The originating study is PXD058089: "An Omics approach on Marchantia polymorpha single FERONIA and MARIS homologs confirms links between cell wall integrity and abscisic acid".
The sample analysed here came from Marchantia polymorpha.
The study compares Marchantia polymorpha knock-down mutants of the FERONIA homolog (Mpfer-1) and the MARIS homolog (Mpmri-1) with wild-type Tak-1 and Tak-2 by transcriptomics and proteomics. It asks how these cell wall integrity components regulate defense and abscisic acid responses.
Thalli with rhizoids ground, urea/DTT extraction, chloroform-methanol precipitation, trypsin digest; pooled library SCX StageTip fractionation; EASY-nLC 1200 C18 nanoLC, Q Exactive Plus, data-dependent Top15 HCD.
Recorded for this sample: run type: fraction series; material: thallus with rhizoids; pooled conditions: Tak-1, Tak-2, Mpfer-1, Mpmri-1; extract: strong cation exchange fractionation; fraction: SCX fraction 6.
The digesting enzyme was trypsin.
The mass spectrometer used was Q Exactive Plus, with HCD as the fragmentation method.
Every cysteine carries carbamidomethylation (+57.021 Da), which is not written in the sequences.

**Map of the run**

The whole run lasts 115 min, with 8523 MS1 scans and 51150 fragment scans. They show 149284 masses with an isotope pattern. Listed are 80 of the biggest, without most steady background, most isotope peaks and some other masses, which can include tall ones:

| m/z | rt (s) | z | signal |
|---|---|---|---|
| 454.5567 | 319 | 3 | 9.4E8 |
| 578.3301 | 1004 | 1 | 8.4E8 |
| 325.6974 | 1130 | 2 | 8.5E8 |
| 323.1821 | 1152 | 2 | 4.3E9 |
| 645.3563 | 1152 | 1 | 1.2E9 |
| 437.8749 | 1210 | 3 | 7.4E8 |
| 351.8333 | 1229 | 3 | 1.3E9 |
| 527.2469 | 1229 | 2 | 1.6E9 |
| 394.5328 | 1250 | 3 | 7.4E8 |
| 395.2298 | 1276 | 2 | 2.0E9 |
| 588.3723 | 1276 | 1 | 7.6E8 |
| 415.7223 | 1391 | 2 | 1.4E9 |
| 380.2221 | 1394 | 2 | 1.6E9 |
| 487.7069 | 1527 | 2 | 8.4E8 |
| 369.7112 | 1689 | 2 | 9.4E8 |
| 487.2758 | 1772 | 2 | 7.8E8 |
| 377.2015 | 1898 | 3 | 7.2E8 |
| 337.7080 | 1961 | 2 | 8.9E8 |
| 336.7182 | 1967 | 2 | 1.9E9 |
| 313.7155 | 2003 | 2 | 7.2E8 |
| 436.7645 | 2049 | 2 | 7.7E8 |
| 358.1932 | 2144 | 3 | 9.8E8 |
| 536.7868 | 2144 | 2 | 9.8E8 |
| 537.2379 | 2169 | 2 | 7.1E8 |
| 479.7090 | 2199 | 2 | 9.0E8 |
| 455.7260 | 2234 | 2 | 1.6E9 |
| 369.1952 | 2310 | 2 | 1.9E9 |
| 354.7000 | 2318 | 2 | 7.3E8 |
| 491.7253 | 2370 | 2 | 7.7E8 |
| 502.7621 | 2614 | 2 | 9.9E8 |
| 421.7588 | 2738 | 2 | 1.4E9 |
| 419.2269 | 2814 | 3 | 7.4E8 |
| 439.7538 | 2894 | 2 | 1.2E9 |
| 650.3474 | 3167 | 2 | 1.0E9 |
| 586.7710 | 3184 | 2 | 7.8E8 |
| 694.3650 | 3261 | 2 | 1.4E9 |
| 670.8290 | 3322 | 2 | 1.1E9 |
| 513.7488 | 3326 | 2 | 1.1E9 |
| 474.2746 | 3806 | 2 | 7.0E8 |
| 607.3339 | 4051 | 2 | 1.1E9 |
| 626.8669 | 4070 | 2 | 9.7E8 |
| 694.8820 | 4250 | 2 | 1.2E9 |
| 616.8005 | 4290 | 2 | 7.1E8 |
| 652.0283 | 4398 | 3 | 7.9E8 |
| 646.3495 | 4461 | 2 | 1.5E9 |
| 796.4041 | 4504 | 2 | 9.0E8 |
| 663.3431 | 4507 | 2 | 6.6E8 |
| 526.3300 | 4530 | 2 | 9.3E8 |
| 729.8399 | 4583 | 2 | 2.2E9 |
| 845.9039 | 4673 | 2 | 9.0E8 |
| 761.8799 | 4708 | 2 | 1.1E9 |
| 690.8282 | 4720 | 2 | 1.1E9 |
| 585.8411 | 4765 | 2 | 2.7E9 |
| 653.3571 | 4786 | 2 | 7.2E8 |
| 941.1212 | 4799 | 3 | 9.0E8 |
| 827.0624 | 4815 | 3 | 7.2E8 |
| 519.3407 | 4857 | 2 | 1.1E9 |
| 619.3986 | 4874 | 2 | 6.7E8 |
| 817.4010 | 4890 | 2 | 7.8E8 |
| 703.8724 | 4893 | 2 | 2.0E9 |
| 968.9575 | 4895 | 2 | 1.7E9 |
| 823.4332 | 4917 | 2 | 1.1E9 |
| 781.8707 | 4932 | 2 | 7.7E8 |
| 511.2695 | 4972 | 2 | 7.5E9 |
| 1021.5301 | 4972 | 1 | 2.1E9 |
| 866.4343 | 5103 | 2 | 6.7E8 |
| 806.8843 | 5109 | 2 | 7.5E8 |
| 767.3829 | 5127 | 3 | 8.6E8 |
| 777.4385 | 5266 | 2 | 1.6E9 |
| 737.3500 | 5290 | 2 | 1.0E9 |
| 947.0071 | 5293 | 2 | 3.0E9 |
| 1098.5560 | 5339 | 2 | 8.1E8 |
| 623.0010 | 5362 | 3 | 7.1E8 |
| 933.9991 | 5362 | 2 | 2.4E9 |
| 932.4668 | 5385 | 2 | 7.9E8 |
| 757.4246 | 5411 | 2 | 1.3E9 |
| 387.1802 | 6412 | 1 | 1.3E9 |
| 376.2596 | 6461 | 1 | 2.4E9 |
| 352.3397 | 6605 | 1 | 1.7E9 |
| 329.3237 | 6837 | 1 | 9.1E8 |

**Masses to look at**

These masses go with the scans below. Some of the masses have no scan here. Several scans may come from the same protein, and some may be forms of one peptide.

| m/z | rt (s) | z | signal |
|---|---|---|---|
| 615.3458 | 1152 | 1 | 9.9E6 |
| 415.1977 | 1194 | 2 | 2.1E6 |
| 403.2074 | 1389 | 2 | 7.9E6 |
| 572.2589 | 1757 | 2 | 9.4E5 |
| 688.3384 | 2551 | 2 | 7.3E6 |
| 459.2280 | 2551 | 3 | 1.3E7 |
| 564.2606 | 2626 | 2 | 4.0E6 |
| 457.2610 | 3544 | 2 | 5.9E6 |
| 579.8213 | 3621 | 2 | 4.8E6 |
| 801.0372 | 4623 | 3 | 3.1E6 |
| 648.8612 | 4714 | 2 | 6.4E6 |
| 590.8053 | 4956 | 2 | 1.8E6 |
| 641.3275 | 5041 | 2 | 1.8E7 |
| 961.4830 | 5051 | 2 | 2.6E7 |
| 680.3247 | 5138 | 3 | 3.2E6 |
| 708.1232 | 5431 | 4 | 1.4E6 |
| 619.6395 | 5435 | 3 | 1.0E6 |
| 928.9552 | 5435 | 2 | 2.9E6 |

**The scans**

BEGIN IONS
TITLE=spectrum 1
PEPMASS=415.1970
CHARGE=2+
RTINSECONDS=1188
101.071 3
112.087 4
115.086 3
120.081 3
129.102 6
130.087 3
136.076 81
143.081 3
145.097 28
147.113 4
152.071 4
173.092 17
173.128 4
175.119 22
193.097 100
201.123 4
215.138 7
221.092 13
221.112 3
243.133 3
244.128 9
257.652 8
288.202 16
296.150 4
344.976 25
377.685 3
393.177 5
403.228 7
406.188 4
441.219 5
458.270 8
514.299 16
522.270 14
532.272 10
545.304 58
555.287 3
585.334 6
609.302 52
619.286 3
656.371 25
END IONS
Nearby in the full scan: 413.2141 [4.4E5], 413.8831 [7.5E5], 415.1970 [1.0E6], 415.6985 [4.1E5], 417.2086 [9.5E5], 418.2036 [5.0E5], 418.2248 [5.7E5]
Explained peaks: 175.119 is y1+ +R; 288.202 is y2+ +I; 522.270 is y4+ +SM[+15.9949]; 609.302 is y5+ +S; 221.092 is b2+ +GY; 458.270 is y4-CH4SO+; 545.304 is y5-CH4SO+; 296.150 is y5-H2O++; 377.685 is y6-H2O++; 193.097 is a2+; 406.188 is parent-H2O++; 112.087 is immonium R-NH3; 136.076 is immonium Y
Peptide call: GYSSM[+15.9949]IR
Estimated confidence: 95%
Next best: n/a
Protein: Peptidase M16C associated domain-containing protein (Mp_4g12970, A0AAF6B9C8)
Likely co-fragmented peptide: TAAAPIER/2 at m/z 414.73, with 173.092 is b2+; 244.128 is b3+; 514.299 is y4+; 585.334 is y5+; 656.371 is y6+

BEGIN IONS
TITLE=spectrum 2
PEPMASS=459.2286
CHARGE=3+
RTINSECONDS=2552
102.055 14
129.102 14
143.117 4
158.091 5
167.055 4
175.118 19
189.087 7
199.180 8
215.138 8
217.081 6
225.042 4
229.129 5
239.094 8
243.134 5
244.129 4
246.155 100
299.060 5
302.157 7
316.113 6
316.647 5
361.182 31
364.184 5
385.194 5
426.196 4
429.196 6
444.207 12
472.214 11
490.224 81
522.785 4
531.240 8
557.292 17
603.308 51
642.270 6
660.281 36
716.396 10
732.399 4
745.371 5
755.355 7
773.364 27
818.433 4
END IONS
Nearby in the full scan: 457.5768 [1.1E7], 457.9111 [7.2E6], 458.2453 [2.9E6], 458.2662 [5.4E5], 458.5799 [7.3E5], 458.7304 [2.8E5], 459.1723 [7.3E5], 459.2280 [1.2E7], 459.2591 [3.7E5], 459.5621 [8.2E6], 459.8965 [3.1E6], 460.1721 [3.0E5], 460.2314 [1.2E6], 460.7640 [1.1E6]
Explained peaks: 175.118 is y1+ +R; 246.155 is y2+ +A; 361.182 is y3+ +D; 490.224 is y4+ +E; 603.308 is y5+ +L; 302.157 is y5++; 716.396 is y6+ +L; 217.081 is b2+ +SE; 531.240 is b5+ +KDA; 660.281 is b6+ +E; 773.364 is b7+ +L; 158.091 is y1-NH3+; 229.129 is y2-NH3+; 472.214 is y4-H2O+; 642.270 is b6-H2O+; 755.355 is b7-H2O+; 189.087 is a2+; 745.371 is a7+; 215.138 is internal-EL-CO; 243.134 is internal-EL; 244.129 is internal-KD; 316.113 is internal-DAE; 429.196 is internal-DAEL; 444.207 is internal-EKDA; 102.055 is immonium E
Peptide call: SEKDAELLEDAR
Estimated confidence: 99%
Next best: n/a
Protein: GATA-type transcription activator N-terminal domain-containing protein (Mp_5g14220, A0AAF6BI88)

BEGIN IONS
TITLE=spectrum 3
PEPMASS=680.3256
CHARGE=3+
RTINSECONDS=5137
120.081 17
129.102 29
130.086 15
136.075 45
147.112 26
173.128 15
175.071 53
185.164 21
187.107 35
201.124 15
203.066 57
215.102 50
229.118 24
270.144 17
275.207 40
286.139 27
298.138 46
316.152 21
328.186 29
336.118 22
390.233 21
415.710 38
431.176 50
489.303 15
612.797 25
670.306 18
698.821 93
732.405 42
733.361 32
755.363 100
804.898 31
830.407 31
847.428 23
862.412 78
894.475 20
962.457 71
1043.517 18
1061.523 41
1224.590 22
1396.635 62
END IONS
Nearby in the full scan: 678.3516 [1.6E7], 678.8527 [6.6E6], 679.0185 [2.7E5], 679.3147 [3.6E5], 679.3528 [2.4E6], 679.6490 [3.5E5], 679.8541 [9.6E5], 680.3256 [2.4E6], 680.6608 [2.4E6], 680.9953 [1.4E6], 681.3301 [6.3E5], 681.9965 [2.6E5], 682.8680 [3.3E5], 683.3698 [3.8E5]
Explained peaks: 147.112 is y1+ +K; 275.207 is y2+ +K; 390.233 is y3+ +D; 489.303 is y4+ +V; 732.405 is y6+ +GW; 847.428 is y7+ +D; 962.457 is y8+ +D; 1061.523 is y9+ +V; 1224.590 is y10+ +Y; 612.797 is y10++; 670.306 is y11++ +D; 1396.635 is y12+ +G; 698.821 is y12++; 755.363 is y13++ +I; 804.898 is y14++ +V; 862.412 is y15++ +D; 203.066 is b2+ +DS; 316.152 is b3+ +I; 431.176 is b4+ +D; 129.102 is y1-H2O+; 130.086 is y1-NH3+; 187.107 is y3-NH3++; 830.407 is y7-NH3+; 1043.517 is y9-H2O+; 298.138 is b3-H2O+; 175.071 is a2+; 173.128 is internal-SI-CO; 201.124 is internal-SI; 215.102 is internal-DV; 229.118 is internal-ID; 286.139 is internal-IGD; 328.186 is internal-IDV; 336.118 is internal-GDY; 136.075 is immonium Y
Peptide call: DSIDVIGDYVDDGWVDKK
Estimated confidence: 99%
Next best: n/a
Protein: GATA-type transcription activator N-terminal domain-containing protein (Mp_5g14220, A0AAF6BI88)

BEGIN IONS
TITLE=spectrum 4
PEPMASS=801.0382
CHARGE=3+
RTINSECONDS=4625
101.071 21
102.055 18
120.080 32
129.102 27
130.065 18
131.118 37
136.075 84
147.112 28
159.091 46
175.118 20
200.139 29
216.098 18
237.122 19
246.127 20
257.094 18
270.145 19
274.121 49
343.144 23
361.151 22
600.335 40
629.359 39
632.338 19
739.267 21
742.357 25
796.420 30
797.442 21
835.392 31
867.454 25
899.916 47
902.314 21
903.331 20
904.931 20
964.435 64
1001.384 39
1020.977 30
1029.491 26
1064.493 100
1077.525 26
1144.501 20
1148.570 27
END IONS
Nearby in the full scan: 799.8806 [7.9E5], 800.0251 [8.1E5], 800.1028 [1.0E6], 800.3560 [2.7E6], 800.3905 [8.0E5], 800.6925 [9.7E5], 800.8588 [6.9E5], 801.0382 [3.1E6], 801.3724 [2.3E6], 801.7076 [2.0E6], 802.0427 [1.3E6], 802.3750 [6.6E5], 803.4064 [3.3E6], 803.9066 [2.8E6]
Explained peaks: 175.118 is y1+ +R; 632.338 is y6+; 1077.525 is y10+; 1148.570 is y11+ +A; 742.357 is y14++ +ATY; 835.392 is y16++ +AD; 899.916 is y17++ +E; 964.435 is y18++ +E; 1020.977 is y19++ +L; 1064.493 is y20++ +S; 1144.501 is y21++ +C; 274.121 is b2+ +IC; 361.151 is b3+ +S; 343.144 is b3-H2O+; 246.127 is a2+; 102.055 is immonium E; 136.075 is immonium Y
Peptide call: ICSLEEADATYAAMDKGEITGR
Estimated confidence: 99%
Next best: n/a
Protein: Enoyl reductase (ER) domain-containing protein (AXG93_3426s1230, A0A176VC57)

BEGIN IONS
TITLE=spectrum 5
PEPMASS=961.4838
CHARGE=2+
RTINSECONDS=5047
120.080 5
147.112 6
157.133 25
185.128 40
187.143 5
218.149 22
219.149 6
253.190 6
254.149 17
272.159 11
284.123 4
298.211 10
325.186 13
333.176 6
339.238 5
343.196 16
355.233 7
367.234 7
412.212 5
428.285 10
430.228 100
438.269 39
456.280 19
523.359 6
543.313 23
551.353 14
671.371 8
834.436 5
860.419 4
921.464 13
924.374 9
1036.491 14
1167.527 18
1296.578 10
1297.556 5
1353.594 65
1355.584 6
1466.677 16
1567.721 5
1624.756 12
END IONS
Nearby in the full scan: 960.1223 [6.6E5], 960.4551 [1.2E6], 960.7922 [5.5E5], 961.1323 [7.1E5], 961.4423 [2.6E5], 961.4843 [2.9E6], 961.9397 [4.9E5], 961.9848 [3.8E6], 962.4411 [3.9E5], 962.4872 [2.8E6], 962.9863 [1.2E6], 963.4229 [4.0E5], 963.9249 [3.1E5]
Explained peaks: 147.112 is y1+ +K; 218.149 is y2+ +A; 333.176 is y3+ +D; 430.228 is y4+ +P; 543.313 is y5+ +L; 671.371 is y6+ +Q; 834.436 is y7+ +Y; 921.464 is y8+ +S; 1036.491 is y9+ +D; 1167.527 is y10+ +M; 1296.578 is y11+ +E; 1353.594 is y12+ +G; 1466.677 is y13+ +I; 1567.721 is y14+ +T; 1624.756 is y15+ +G; 185.128 is b2+ +AI; 298.211 is b3+ +I; 355.233 is b4+ +G; 456.280 is b5+ +T; 860.419 is y16-H2O++; 438.269 is b5-H2O+; 551.353 is b6-H2O+; 157.133 is a2+; 428.285 is a5+; 254.149 is internal-IGT-H2O; 272.159 is internal-IGT; 284.123 is internal-PDA
Peptide call: AIIGTIGEMDSYQLPDAK
Estimated confidence: 99%
Next best: n/a
Protein: Peptidase M16C associated domain-containing protein (Mp_4g12970, A0AAF6B9C8)

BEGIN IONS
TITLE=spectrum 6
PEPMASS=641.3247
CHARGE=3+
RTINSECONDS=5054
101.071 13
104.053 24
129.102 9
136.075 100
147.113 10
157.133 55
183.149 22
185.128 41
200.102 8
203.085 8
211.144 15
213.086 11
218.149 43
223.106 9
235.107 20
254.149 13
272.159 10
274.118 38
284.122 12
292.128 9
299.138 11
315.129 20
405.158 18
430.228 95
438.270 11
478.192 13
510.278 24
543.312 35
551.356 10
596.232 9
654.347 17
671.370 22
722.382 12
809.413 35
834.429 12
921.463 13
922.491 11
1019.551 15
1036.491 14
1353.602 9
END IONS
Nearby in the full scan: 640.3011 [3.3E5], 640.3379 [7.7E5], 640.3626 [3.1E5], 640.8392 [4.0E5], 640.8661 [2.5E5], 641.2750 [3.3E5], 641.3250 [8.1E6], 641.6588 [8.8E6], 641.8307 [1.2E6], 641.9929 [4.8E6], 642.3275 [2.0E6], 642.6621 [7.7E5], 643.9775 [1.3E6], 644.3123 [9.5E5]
The same neutral mass as scan 5, in a different charge state and at about the same time. The peaks in common include scan 5's y2+, y4+, y5+, y6+, y7+, y8+, y9+ and y12+.
Explained peaks: 147.113 is y1+ +K; 218.149 is y2+ +A; 430.228 is y4+ +PD; 543.312 is y5+ +L; 272.159 is y5++; 671.370 is y6+ +Q; 834.429 is y7+ +Y; 921.463 is y8+ +S; 1036.491 is y9+ +D; 1353.602 is y12+ +GEM; 185.128 is b2+ +AI; 129.102 is y1-H2O+; 654.347 is y6-NH3+; 438.270 is b5-H2O+; 551.356 is b6-H2O+; 157.133 is a2+; 183.149 is internal-LP-CO; 211.144 is internal-LP; 213.086 is internal-PD; 284.122 is internal-PDA; 292.128 is internal-YQ; 101.071 is immonium Q; 104.053 is immonium M; 136.075 is immonium Y
Peptide call: AIIGTIGEMDSYQLPDAK
Estimated confidence: 99%
Next best: n/a
Protein: Peptidase M16C associated domain-containing protein (Mp_4g12970, A0AAF6B9C8)
Likely co-fragmented peptide: DFPLSGYVEVR/2 at m/z 641.33, with 722.382 is y6+; 809.413 is y7+; 922.491 is y8+; 1019.551 is y9+

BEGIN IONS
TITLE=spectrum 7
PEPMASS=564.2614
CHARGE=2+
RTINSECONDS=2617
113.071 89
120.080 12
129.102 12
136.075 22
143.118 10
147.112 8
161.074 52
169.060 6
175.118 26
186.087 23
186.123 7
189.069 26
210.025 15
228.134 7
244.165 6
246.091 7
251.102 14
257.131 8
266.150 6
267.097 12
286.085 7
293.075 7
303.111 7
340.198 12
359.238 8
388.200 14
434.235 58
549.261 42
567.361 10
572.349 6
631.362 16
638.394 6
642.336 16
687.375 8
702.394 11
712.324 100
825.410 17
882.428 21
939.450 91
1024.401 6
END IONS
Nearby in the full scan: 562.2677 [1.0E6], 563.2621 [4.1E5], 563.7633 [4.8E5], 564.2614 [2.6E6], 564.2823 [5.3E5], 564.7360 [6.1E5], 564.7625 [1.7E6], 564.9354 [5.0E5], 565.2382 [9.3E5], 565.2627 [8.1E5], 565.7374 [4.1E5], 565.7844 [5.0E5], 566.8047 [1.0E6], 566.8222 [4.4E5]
Explained peaks: 175.118 is y1+ +R; 434.235 is y4+ +GTT; 549.261 is y5+ +D; 712.324 is y6+ +Y; 825.410 is y7+ +L; 882.428 is y8+ +G; 939.450 is y9+ +G; 189.069 is b2+ +GM; 246.091 is b3+ +G; 303.111 is b4+ +G; 161.074 is a2+; 228.134 is internal-GGL; 136.075 is immonium Y
Peptide call: GMGGLYDGTTR
Estimated confidence: 99%
Next best: n/a
Protein: Enoyl reductase (ER) domain-containing protein (AXG93_3426s1230, A0A176VC57)

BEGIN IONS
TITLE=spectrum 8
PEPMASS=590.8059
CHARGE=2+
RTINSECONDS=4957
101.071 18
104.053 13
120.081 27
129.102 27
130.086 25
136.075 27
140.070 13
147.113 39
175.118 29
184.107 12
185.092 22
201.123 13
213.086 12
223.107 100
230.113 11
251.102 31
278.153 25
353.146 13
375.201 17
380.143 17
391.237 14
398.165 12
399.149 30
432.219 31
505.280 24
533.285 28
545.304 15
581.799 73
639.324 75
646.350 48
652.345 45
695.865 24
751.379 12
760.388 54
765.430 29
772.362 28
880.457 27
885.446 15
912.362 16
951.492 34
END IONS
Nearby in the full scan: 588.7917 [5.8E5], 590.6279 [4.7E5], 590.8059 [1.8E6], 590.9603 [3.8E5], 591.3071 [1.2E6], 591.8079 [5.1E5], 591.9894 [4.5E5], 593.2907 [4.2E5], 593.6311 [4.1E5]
Explained peaks: 147.113 is y1+ +K; 278.153 is y2+ +M; 391.237 is y3+ +L; 505.280 is y4+ +N; 652.345 is y5+ +F; 765.430 is y6+ +L; 880.457 is y7+ +D; 951.492 is y8+ +A; 230.113 is b2+ +QT; 129.102 is y1-H2O+; 130.086 is y1-NH3+; 432.219 is y7-NH3++; 213.086 is b2-NH3+; 398.165 is b4-H2O+; 399.149 is b4-NH3+; 772.362 is b7-H2O+; 885.446 is b8-H2O+; 101.071 is a1+; 581.799 is parent-H2O++; 375.201 is internal-LFN; 104.053 is immonium M; 120.081 is immonium F
Peptide call: QTADLFNLMK
Estimated confidence: 99%
Next best: n/a
Protein: Peptidase M16C associated domain-containing protein (Mp_4g12970, A0AAF6B9C8)

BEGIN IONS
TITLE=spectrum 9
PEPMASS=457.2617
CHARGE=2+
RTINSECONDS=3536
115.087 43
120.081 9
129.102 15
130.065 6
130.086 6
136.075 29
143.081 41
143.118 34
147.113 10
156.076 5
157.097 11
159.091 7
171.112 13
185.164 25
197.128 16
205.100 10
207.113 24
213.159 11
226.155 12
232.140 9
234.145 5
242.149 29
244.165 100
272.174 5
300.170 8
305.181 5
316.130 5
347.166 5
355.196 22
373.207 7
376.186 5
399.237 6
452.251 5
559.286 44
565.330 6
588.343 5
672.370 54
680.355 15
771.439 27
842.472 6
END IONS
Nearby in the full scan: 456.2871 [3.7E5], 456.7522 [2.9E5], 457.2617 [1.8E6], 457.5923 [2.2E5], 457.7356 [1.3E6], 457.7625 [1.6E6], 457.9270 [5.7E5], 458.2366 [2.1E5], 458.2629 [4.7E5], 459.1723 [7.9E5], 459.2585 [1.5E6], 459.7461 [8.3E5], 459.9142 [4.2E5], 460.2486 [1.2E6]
Explained peaks: 147.113 is y1+ +K; 244.165 is y2+ +P; 373.207 is y3+ +E; 559.286 is y4+ +W; 672.370 is y5+ +L; 771.439 is y6+ +V; 842.472 is y7+ +A; 143.081 is b2+ +AA; 242.149 is b3+ +V; 129.102 is y1-H2O+; 130.086 is y1-NH3+; 226.155 is y2-H2O+; 355.196 is y3-H2O+; 115.087 is a2+; 143.118 is internal-AV-CO; 171.112 is internal-AV; 185.164 is internal-VL-CO; 213.159 is internal-VL; 272.174 is internal-LW-CO; 300.170 is internal-LW; 316.130 is internal-WE; 399.237 is internal-VLW; 159.091 is immonium W
Peptide call: AAVLWEPK
Estimated confidence: 99%
Next best: n/a
Protein: Enoyl reductase (ER) domain-containing protein (AXG93_3426s1230, A0A176VC57)
Likely co-fragmented peptide: AYDLFASK/2 at m/z 457.73, with 234.145 is y2+; 305.181 is y3+; 452.251 is y4+; 565.330 is y5+; 680.355 is y6+

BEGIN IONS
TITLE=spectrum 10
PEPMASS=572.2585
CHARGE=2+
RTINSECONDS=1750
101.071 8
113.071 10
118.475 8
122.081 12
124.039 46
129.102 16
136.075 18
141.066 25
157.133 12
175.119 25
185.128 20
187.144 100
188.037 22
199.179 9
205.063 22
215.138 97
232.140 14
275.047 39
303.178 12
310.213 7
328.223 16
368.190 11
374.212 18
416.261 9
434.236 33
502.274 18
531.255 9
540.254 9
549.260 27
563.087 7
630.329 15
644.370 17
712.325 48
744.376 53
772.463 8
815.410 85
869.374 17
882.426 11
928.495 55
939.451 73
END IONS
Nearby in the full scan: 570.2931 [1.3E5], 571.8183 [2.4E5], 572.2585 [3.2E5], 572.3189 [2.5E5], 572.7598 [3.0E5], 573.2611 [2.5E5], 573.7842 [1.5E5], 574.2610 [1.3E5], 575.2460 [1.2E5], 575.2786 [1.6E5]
Relative to scan 7, the neutral mass is about 15.99 Da heavier. Shared peaks include that scan's y1+, y4+, y5+, y6+, y8+ and y9+. Shifted by that mass: scan 7's b2+ to 205.063.
Explained peaks: 175.119 is y1+ +R; 434.236 is y4+ +GTT; 549.260 is y5+ +D; 712.325 is y6+ +Y; 882.426 is y8+ +GL; 939.451 is y9+ +G; 205.063 is b2+ +GM[+15.9949]; 531.255 is y5-H2O+; 141.066 is b2-CH4SO+; 368.190 is b5-CH4SO+; 540.254 is parent-CH4SO++; 136.075 is immonium Y
Peptide call: GM[+15.9949]GGLYDGTTR
Estimated confidence: 99%
Next best: n/a
Protein: Enoyl reductase (ER) domain-containing protein (AXG93_3426s1230, A0A176VC57)

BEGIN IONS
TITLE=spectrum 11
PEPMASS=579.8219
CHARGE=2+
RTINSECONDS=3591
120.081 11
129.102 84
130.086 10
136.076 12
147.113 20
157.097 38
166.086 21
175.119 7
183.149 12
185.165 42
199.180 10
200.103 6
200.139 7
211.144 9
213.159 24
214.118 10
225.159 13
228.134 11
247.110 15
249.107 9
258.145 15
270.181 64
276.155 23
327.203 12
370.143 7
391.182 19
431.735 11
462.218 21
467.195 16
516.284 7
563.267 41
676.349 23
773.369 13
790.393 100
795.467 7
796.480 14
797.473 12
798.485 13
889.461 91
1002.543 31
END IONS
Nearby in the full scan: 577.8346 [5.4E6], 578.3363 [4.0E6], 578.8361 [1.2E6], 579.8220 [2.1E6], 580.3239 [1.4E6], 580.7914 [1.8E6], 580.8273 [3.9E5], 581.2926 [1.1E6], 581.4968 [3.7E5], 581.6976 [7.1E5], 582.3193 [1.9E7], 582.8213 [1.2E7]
Explained peaks: 147.113 is y1+ +K; 276.155 is y2+ +E; 391.182 is y3+ +D; 462.218 is y4+ +A; 563.267 is y5+ +T; 676.349 is y6+ +L; 790.393 is y7+ +N; 889.461 is y8+ +V; 1002.543 is y9+ +I; 157.097 is b2+ +GV; 270.181 is b3+ +I; 130.086 is y1-NH3+; 258.145 is y2-H2O+; 773.369 is y7-NH3+; 129.102 is a2+; 185.165 is internal-VI-CO; 200.139 is internal-NL-CO; 213.159 is internal-VI; 214.118 is internal-VN; 228.134 is internal-NL; 327.203 is internal-IVN
Peptide call: GVIVNLTADEK
Estimated confidence: 99%
Next best: n/a
Protein: Peptidase M16C associated domain-containing protein (Mp_4g12970, A0AAF6B9C8)

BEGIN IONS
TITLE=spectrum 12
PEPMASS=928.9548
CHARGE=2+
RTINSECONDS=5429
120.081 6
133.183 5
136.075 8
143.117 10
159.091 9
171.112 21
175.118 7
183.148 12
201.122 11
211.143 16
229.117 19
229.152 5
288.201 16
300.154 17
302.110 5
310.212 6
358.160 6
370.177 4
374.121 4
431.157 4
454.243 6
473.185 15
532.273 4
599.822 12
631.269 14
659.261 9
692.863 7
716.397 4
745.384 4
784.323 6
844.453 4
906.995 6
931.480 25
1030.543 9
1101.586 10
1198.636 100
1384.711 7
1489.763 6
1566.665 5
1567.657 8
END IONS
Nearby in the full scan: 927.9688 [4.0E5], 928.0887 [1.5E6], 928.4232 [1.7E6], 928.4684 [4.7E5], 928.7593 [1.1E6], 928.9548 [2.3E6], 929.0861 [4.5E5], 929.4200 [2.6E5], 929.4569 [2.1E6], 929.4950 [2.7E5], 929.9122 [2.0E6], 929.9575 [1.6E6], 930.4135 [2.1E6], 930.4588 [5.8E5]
Explained peaks: 175.118 is y1+ +R; 288.201 is y2+ +I; 532.273 is y4+ +ED; 716.397 is y6+ +AL; 844.453 is y7+ +Q; 931.480 is y8+ +S; 1030.543 is y9+ +V; 1101.586 is y10+ +A; 1198.636 is y11+ +P; 599.822 is y11++; 1384.711 is y12+ +W; 692.863 is y12++; 229.117 is b2+ +VE; 358.160 is b3+ +E; 473.185 is b4+ +D; 659.261 is b5+ +W; 201.122 is a2+; 631.269 is a5+; 143.117 is internal-AV-CO; 171.112 is internal-AV; 302.110 is internal-DW; 374.121 is internal-EED; 431.157 is internal-EDW; 454.243 is internal-WPAV; 159.091 is immonium W
Peptide call: VEEDWPAVSQALEDIR
Estimated confidence: 99%
Next best: n/a
Protein: Peptidase M16C associated domain-containing protein (Mp_4g12970, A0AAF6B9C8)

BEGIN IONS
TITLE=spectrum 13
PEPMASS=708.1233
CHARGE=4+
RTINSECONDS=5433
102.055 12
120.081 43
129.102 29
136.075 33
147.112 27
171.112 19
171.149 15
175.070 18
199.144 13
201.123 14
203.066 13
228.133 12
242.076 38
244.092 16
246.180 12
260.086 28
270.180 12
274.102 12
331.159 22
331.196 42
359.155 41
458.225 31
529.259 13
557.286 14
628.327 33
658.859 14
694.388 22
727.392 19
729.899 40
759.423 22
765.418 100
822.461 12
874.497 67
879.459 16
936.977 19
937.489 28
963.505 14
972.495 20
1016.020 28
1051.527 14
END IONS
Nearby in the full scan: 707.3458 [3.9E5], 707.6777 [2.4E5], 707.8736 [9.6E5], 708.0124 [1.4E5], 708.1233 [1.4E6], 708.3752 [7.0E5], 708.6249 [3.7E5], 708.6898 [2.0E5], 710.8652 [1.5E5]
Explained peaks: 147.112 is y1+ +K; 246.180 is y2+ +V; 874.497 is y8+; 658.859 is y12++; 694.388 is y13++ +A; 729.899 is y14++ +A; 765.418 is y15++ +A; 879.459 is y17++ +DI; 936.977 is y18++ +D; 972.495 is y19++ +A; 1016.020 is y20++ +S; 1051.527 is y21++ +A; 203.066 is b2+ +DS; 260.086 is b3+ +G; 359.155 is b4+ +V; 458.225 is b5+ +V; 557.286 is b6+ +V; 628.327 is b7+ +A; 727.392 is b8+ +V; 129.102 is y1-H2O+; 963.505 is y19-H2O++; 242.076 is b3-H2O+; 175.070 is a2+; 331.159 is a4+; 171.112 is internal-VA; 171.149 is internal-VV-CO; 199.144 is internal-VV; 244.092 is internal-NE; 270.180 is internal-VVA; 274.102 is internal-SAD; 102.055 is immonium E; 120.081 is immonium F
Peptide call: DSGVVVAVASADDIAAANEAKPGFLDVVK isolated at M+1
Estimated confidence: 99%
Next best: n/a
Protein: Peptidase M16C associated domain-containing protein (Mp_4g12970, A0AAF6B9C8)

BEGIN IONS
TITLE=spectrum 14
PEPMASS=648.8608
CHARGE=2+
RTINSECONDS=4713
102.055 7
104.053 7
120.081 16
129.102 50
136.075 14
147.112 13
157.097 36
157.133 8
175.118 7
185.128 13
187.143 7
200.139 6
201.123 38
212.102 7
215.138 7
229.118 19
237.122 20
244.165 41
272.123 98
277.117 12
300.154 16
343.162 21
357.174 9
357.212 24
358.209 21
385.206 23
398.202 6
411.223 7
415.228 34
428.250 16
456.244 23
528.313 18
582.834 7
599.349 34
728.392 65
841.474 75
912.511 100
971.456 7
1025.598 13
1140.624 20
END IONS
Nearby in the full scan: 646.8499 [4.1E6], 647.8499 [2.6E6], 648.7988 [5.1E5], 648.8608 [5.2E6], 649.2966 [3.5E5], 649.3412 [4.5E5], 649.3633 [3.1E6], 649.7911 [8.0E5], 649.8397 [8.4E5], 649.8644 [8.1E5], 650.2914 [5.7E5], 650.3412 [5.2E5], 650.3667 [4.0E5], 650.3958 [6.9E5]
Explained peaks: 147.112 is y1+ +K; 244.165 is y2+ +P; 358.209 is y3+ +N; 415.228 is y4+ +G; 528.313 is y5+ +L; 599.349 is y6+ +A; 728.392 is y7+ +E; 841.474 is y8+ +I; 912.511 is y9+ +A; 1025.598 is y10+ +I; 1140.624 is y11+ +D; 157.097 is b2+ +GV; 272.123 is b3+ +D; 385.206 is b4+ +I; 456.244 is b5+ +A; 398.202 is y4-NH3+; 129.102 is a2+; 357.212 is a4+; 428.250 is a5+; 157.133 is internal-IA-CO; 185.128 is internal-IA; 201.123 is internal-DI-CO; 212.102 is internal-NP; 229.118 is internal-DI; 300.154 is internal-DIA; 102.055 is immonium E
Peptide call: GVDIAIEALGNPK
Estimated confidence: 99%
Next best: n/a
Protein: Enoyl reductase (ER) domain-containing protein (AXG93_3426s1230, A0A176VC57)

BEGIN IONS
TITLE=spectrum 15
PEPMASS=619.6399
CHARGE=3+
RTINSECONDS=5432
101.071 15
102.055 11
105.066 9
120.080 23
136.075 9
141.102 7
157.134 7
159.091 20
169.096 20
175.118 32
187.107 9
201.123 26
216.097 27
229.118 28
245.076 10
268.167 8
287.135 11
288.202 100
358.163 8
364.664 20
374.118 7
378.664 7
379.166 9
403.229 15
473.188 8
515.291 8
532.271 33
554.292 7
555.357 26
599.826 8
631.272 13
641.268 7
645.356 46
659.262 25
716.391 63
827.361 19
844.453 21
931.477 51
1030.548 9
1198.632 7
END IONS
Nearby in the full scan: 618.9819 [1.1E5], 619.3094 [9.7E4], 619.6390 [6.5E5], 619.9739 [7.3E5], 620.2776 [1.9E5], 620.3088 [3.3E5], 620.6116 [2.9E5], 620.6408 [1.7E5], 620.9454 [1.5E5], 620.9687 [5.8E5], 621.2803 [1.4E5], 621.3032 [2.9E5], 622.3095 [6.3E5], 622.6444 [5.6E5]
Same neutral mass as scan 12, at another charge and at about the same time. Recurring here: that scan's y2+, y4+, y6+, y7+, y8+, y9+, y11+ and y11++.
Explained peaks: 175.118 is y1+ +R; 288.202 is y2+ +I; 403.229 is y3+ +D; 532.271 is y4+ +E; 645.356 is y5+ +L; 716.391 is y6+ +A; 844.453 is y7+ +Q; 931.477 is y8+ +S; 1030.548 is y9+ +V; 1198.632 is y11+ +PA; 599.826 is y11++; 229.118 is b2+ +VE; 358.163 is b3+ +E; 473.188 is b4+ +D; 659.262 is b5+ +W; 827.361 is b7+ +PA; 201.123 is a2+; 631.272 is a5+; 141.102 is internal-PA-CO; 169.096 is internal-PA; 187.107 is internal-VS; 216.097 is internal-SQ; 245.076 is internal-ED; 268.167 is internal-PAV; 287.135 is internal-SQA; 374.118 is internal-EED; 554.292 is internal-PAVSQA; 101.071 is immonium Q; 102.055 is immonium E; 159.091 is immonium W
Peptide call: VEEDWPAVSQALEDIR
Estimated confidence: 99%
Next best: n/a
Protein: Peptidase M16C associated domain-containing protein (Mp_4g12970, A0AAF6B9C8)

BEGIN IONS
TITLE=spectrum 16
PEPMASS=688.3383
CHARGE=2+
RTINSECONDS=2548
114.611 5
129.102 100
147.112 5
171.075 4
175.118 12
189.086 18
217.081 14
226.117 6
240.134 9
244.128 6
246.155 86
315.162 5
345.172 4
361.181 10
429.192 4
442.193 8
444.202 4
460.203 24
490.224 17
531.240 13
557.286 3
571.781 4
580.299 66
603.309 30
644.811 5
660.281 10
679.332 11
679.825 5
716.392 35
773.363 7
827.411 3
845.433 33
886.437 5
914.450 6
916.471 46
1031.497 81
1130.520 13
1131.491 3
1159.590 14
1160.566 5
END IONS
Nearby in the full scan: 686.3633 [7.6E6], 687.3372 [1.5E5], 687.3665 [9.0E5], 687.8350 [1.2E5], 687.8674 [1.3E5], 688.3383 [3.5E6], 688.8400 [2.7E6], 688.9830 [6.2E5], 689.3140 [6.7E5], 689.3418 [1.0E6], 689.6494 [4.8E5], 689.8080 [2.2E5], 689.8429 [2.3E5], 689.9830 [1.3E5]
The same neutral mass as scan 2, in a different charge state and at about the same time. Recurring here: scan 2's b6+, b7+, y1+, y2+, y3+, y4+, y5+ and y6+.
Explained peaks: 175.118 is y1+ +R; 246.155 is y2+ +A; 361.181 is y3+ +D; 490.224 is y4+ +E; 603.309 is y5+ +L; 716.392 is y6+ +L; 845.433 is y7+ +E; 916.471 is y8+ +A; 1031.497 is y9+ +D; 1159.590 is y10+ +K; 580.299 is y10++; 217.081 is b2+ +SE; 345.172 is b3+ +K; 460.203 is b4+ +D; 531.240 is b5+ +A; 660.281 is b6+ +E; 773.363 is b7+ +L; 1130.520 is b10+ +LED; 571.781 is y10-NH3++; 442.193 is b4-H2O+; 189.086 is a2+; 679.332 is parent-H2O++; 679.825 is parent-NH3++; 244.128 is internal-KD
Peptide call: SEKDAELLEDAR
Estimated confidence: 99%
Next best: n/a
Protein: GATA-type transcription activator N-terminal domain-containing protein (Mp_5g14220, A0AAF6BI88)

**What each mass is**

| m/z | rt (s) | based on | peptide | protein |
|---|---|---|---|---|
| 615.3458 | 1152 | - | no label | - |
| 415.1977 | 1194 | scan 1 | GYSSM[+15.9949]IR | Peptidase M16C associated domain-containing protein (A0AAF6B9C8) |
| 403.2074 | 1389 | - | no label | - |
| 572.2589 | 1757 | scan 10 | GM[+15.9949]GGLYDGTTR | Enoyl reductase (ER) domain-containing protein (A0A176VC57) |
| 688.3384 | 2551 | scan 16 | SEKDAELLEDAR | GATA-type transcription activator N-terminal domain-containing protein (A0AAF6BI88) |
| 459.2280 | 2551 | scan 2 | SEKDAELLEDAR | GATA-type transcription activator N-terminal domain-containing protein (A0AAF6BI88) |
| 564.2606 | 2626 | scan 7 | GMGGLYDGTTR | Enoyl reductase (ER) domain-containing protein (A0A176VC57) |
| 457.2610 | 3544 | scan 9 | AAVLWEPK | Enoyl reductase (ER) domain-containing protein (A0A176VC57) |
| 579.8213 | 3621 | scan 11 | GVIVNLTADEK | Peptidase M16C associated domain-containing protein (A0AAF6B9C8) |
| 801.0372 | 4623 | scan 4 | ICSLEEADATYAAMDKGEITGR | Enoyl reductase (ER) domain-containing protein (A0A176VC57) |
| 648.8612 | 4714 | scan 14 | GVDIAIEALGNPK | Enoyl reductase (ER) domain-containing protein (A0A176VC57) |
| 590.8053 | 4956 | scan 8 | QTADLFNLMK | Peptidase M16C associated domain-containing protein (A0AAF6B9C8) |
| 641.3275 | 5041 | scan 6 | AIIGTIGEMDSYQLPDAK | Peptidase M16C associated domain-containing protein (A0AAF6B9C8) |
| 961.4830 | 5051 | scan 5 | AIIGTIGEMDSYQLPDAK | Peptidase M16C associated domain-containing protein (A0AAF6B9C8) |
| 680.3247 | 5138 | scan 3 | DSIDVIGDYVDDGWVDKK | GATA-type transcription activator N-terminal domain-containing protein (A0AAF6BI88) |
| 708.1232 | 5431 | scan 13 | DSGVVVAVASADDIAAANEAKPGFLDVVK isolated at M+1 | Peptidase M16C associated domain-containing protein (A0AAF6B9C8) |
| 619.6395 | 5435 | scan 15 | VEEDWPAVSQALEDIR | Peptidase M16C associated domain-containing protein (A0AAF6B9C8) |
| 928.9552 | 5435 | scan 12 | VEEDWPAVSQALEDIR | Peptidase M16C associated domain-containing protein (A0AAF6B9C8) |

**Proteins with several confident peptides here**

- Scans 1, 5, 6, 8, 11, 12, 13 and 15: 6 peptides of Peptidase M16C associated domain-containing protein (Mp_4g12970, A0AAF6B9C8). These scans cover residues 746-755, 826-841, 849-859, 996-1020 and 1057-1085 of its 1087 residues.
- Scans 2, 3 and 16: 2 peptides of GATA-type transcription activator N-terminal domain-containing protein (Mp_5g14220, A0AAF6BI88). These scans cover residues 84-95 and 126-143 of its 185 residues.
- Scans 4, 7, 9, 10 and 14: 4 peptides of Enoyl reductase (ER) domain-containing protein (AXG93_3426s1230, A0A176VC57). These scans cover residues 60-67, 174-184, 316-328 and 402-423 of its 435 residues.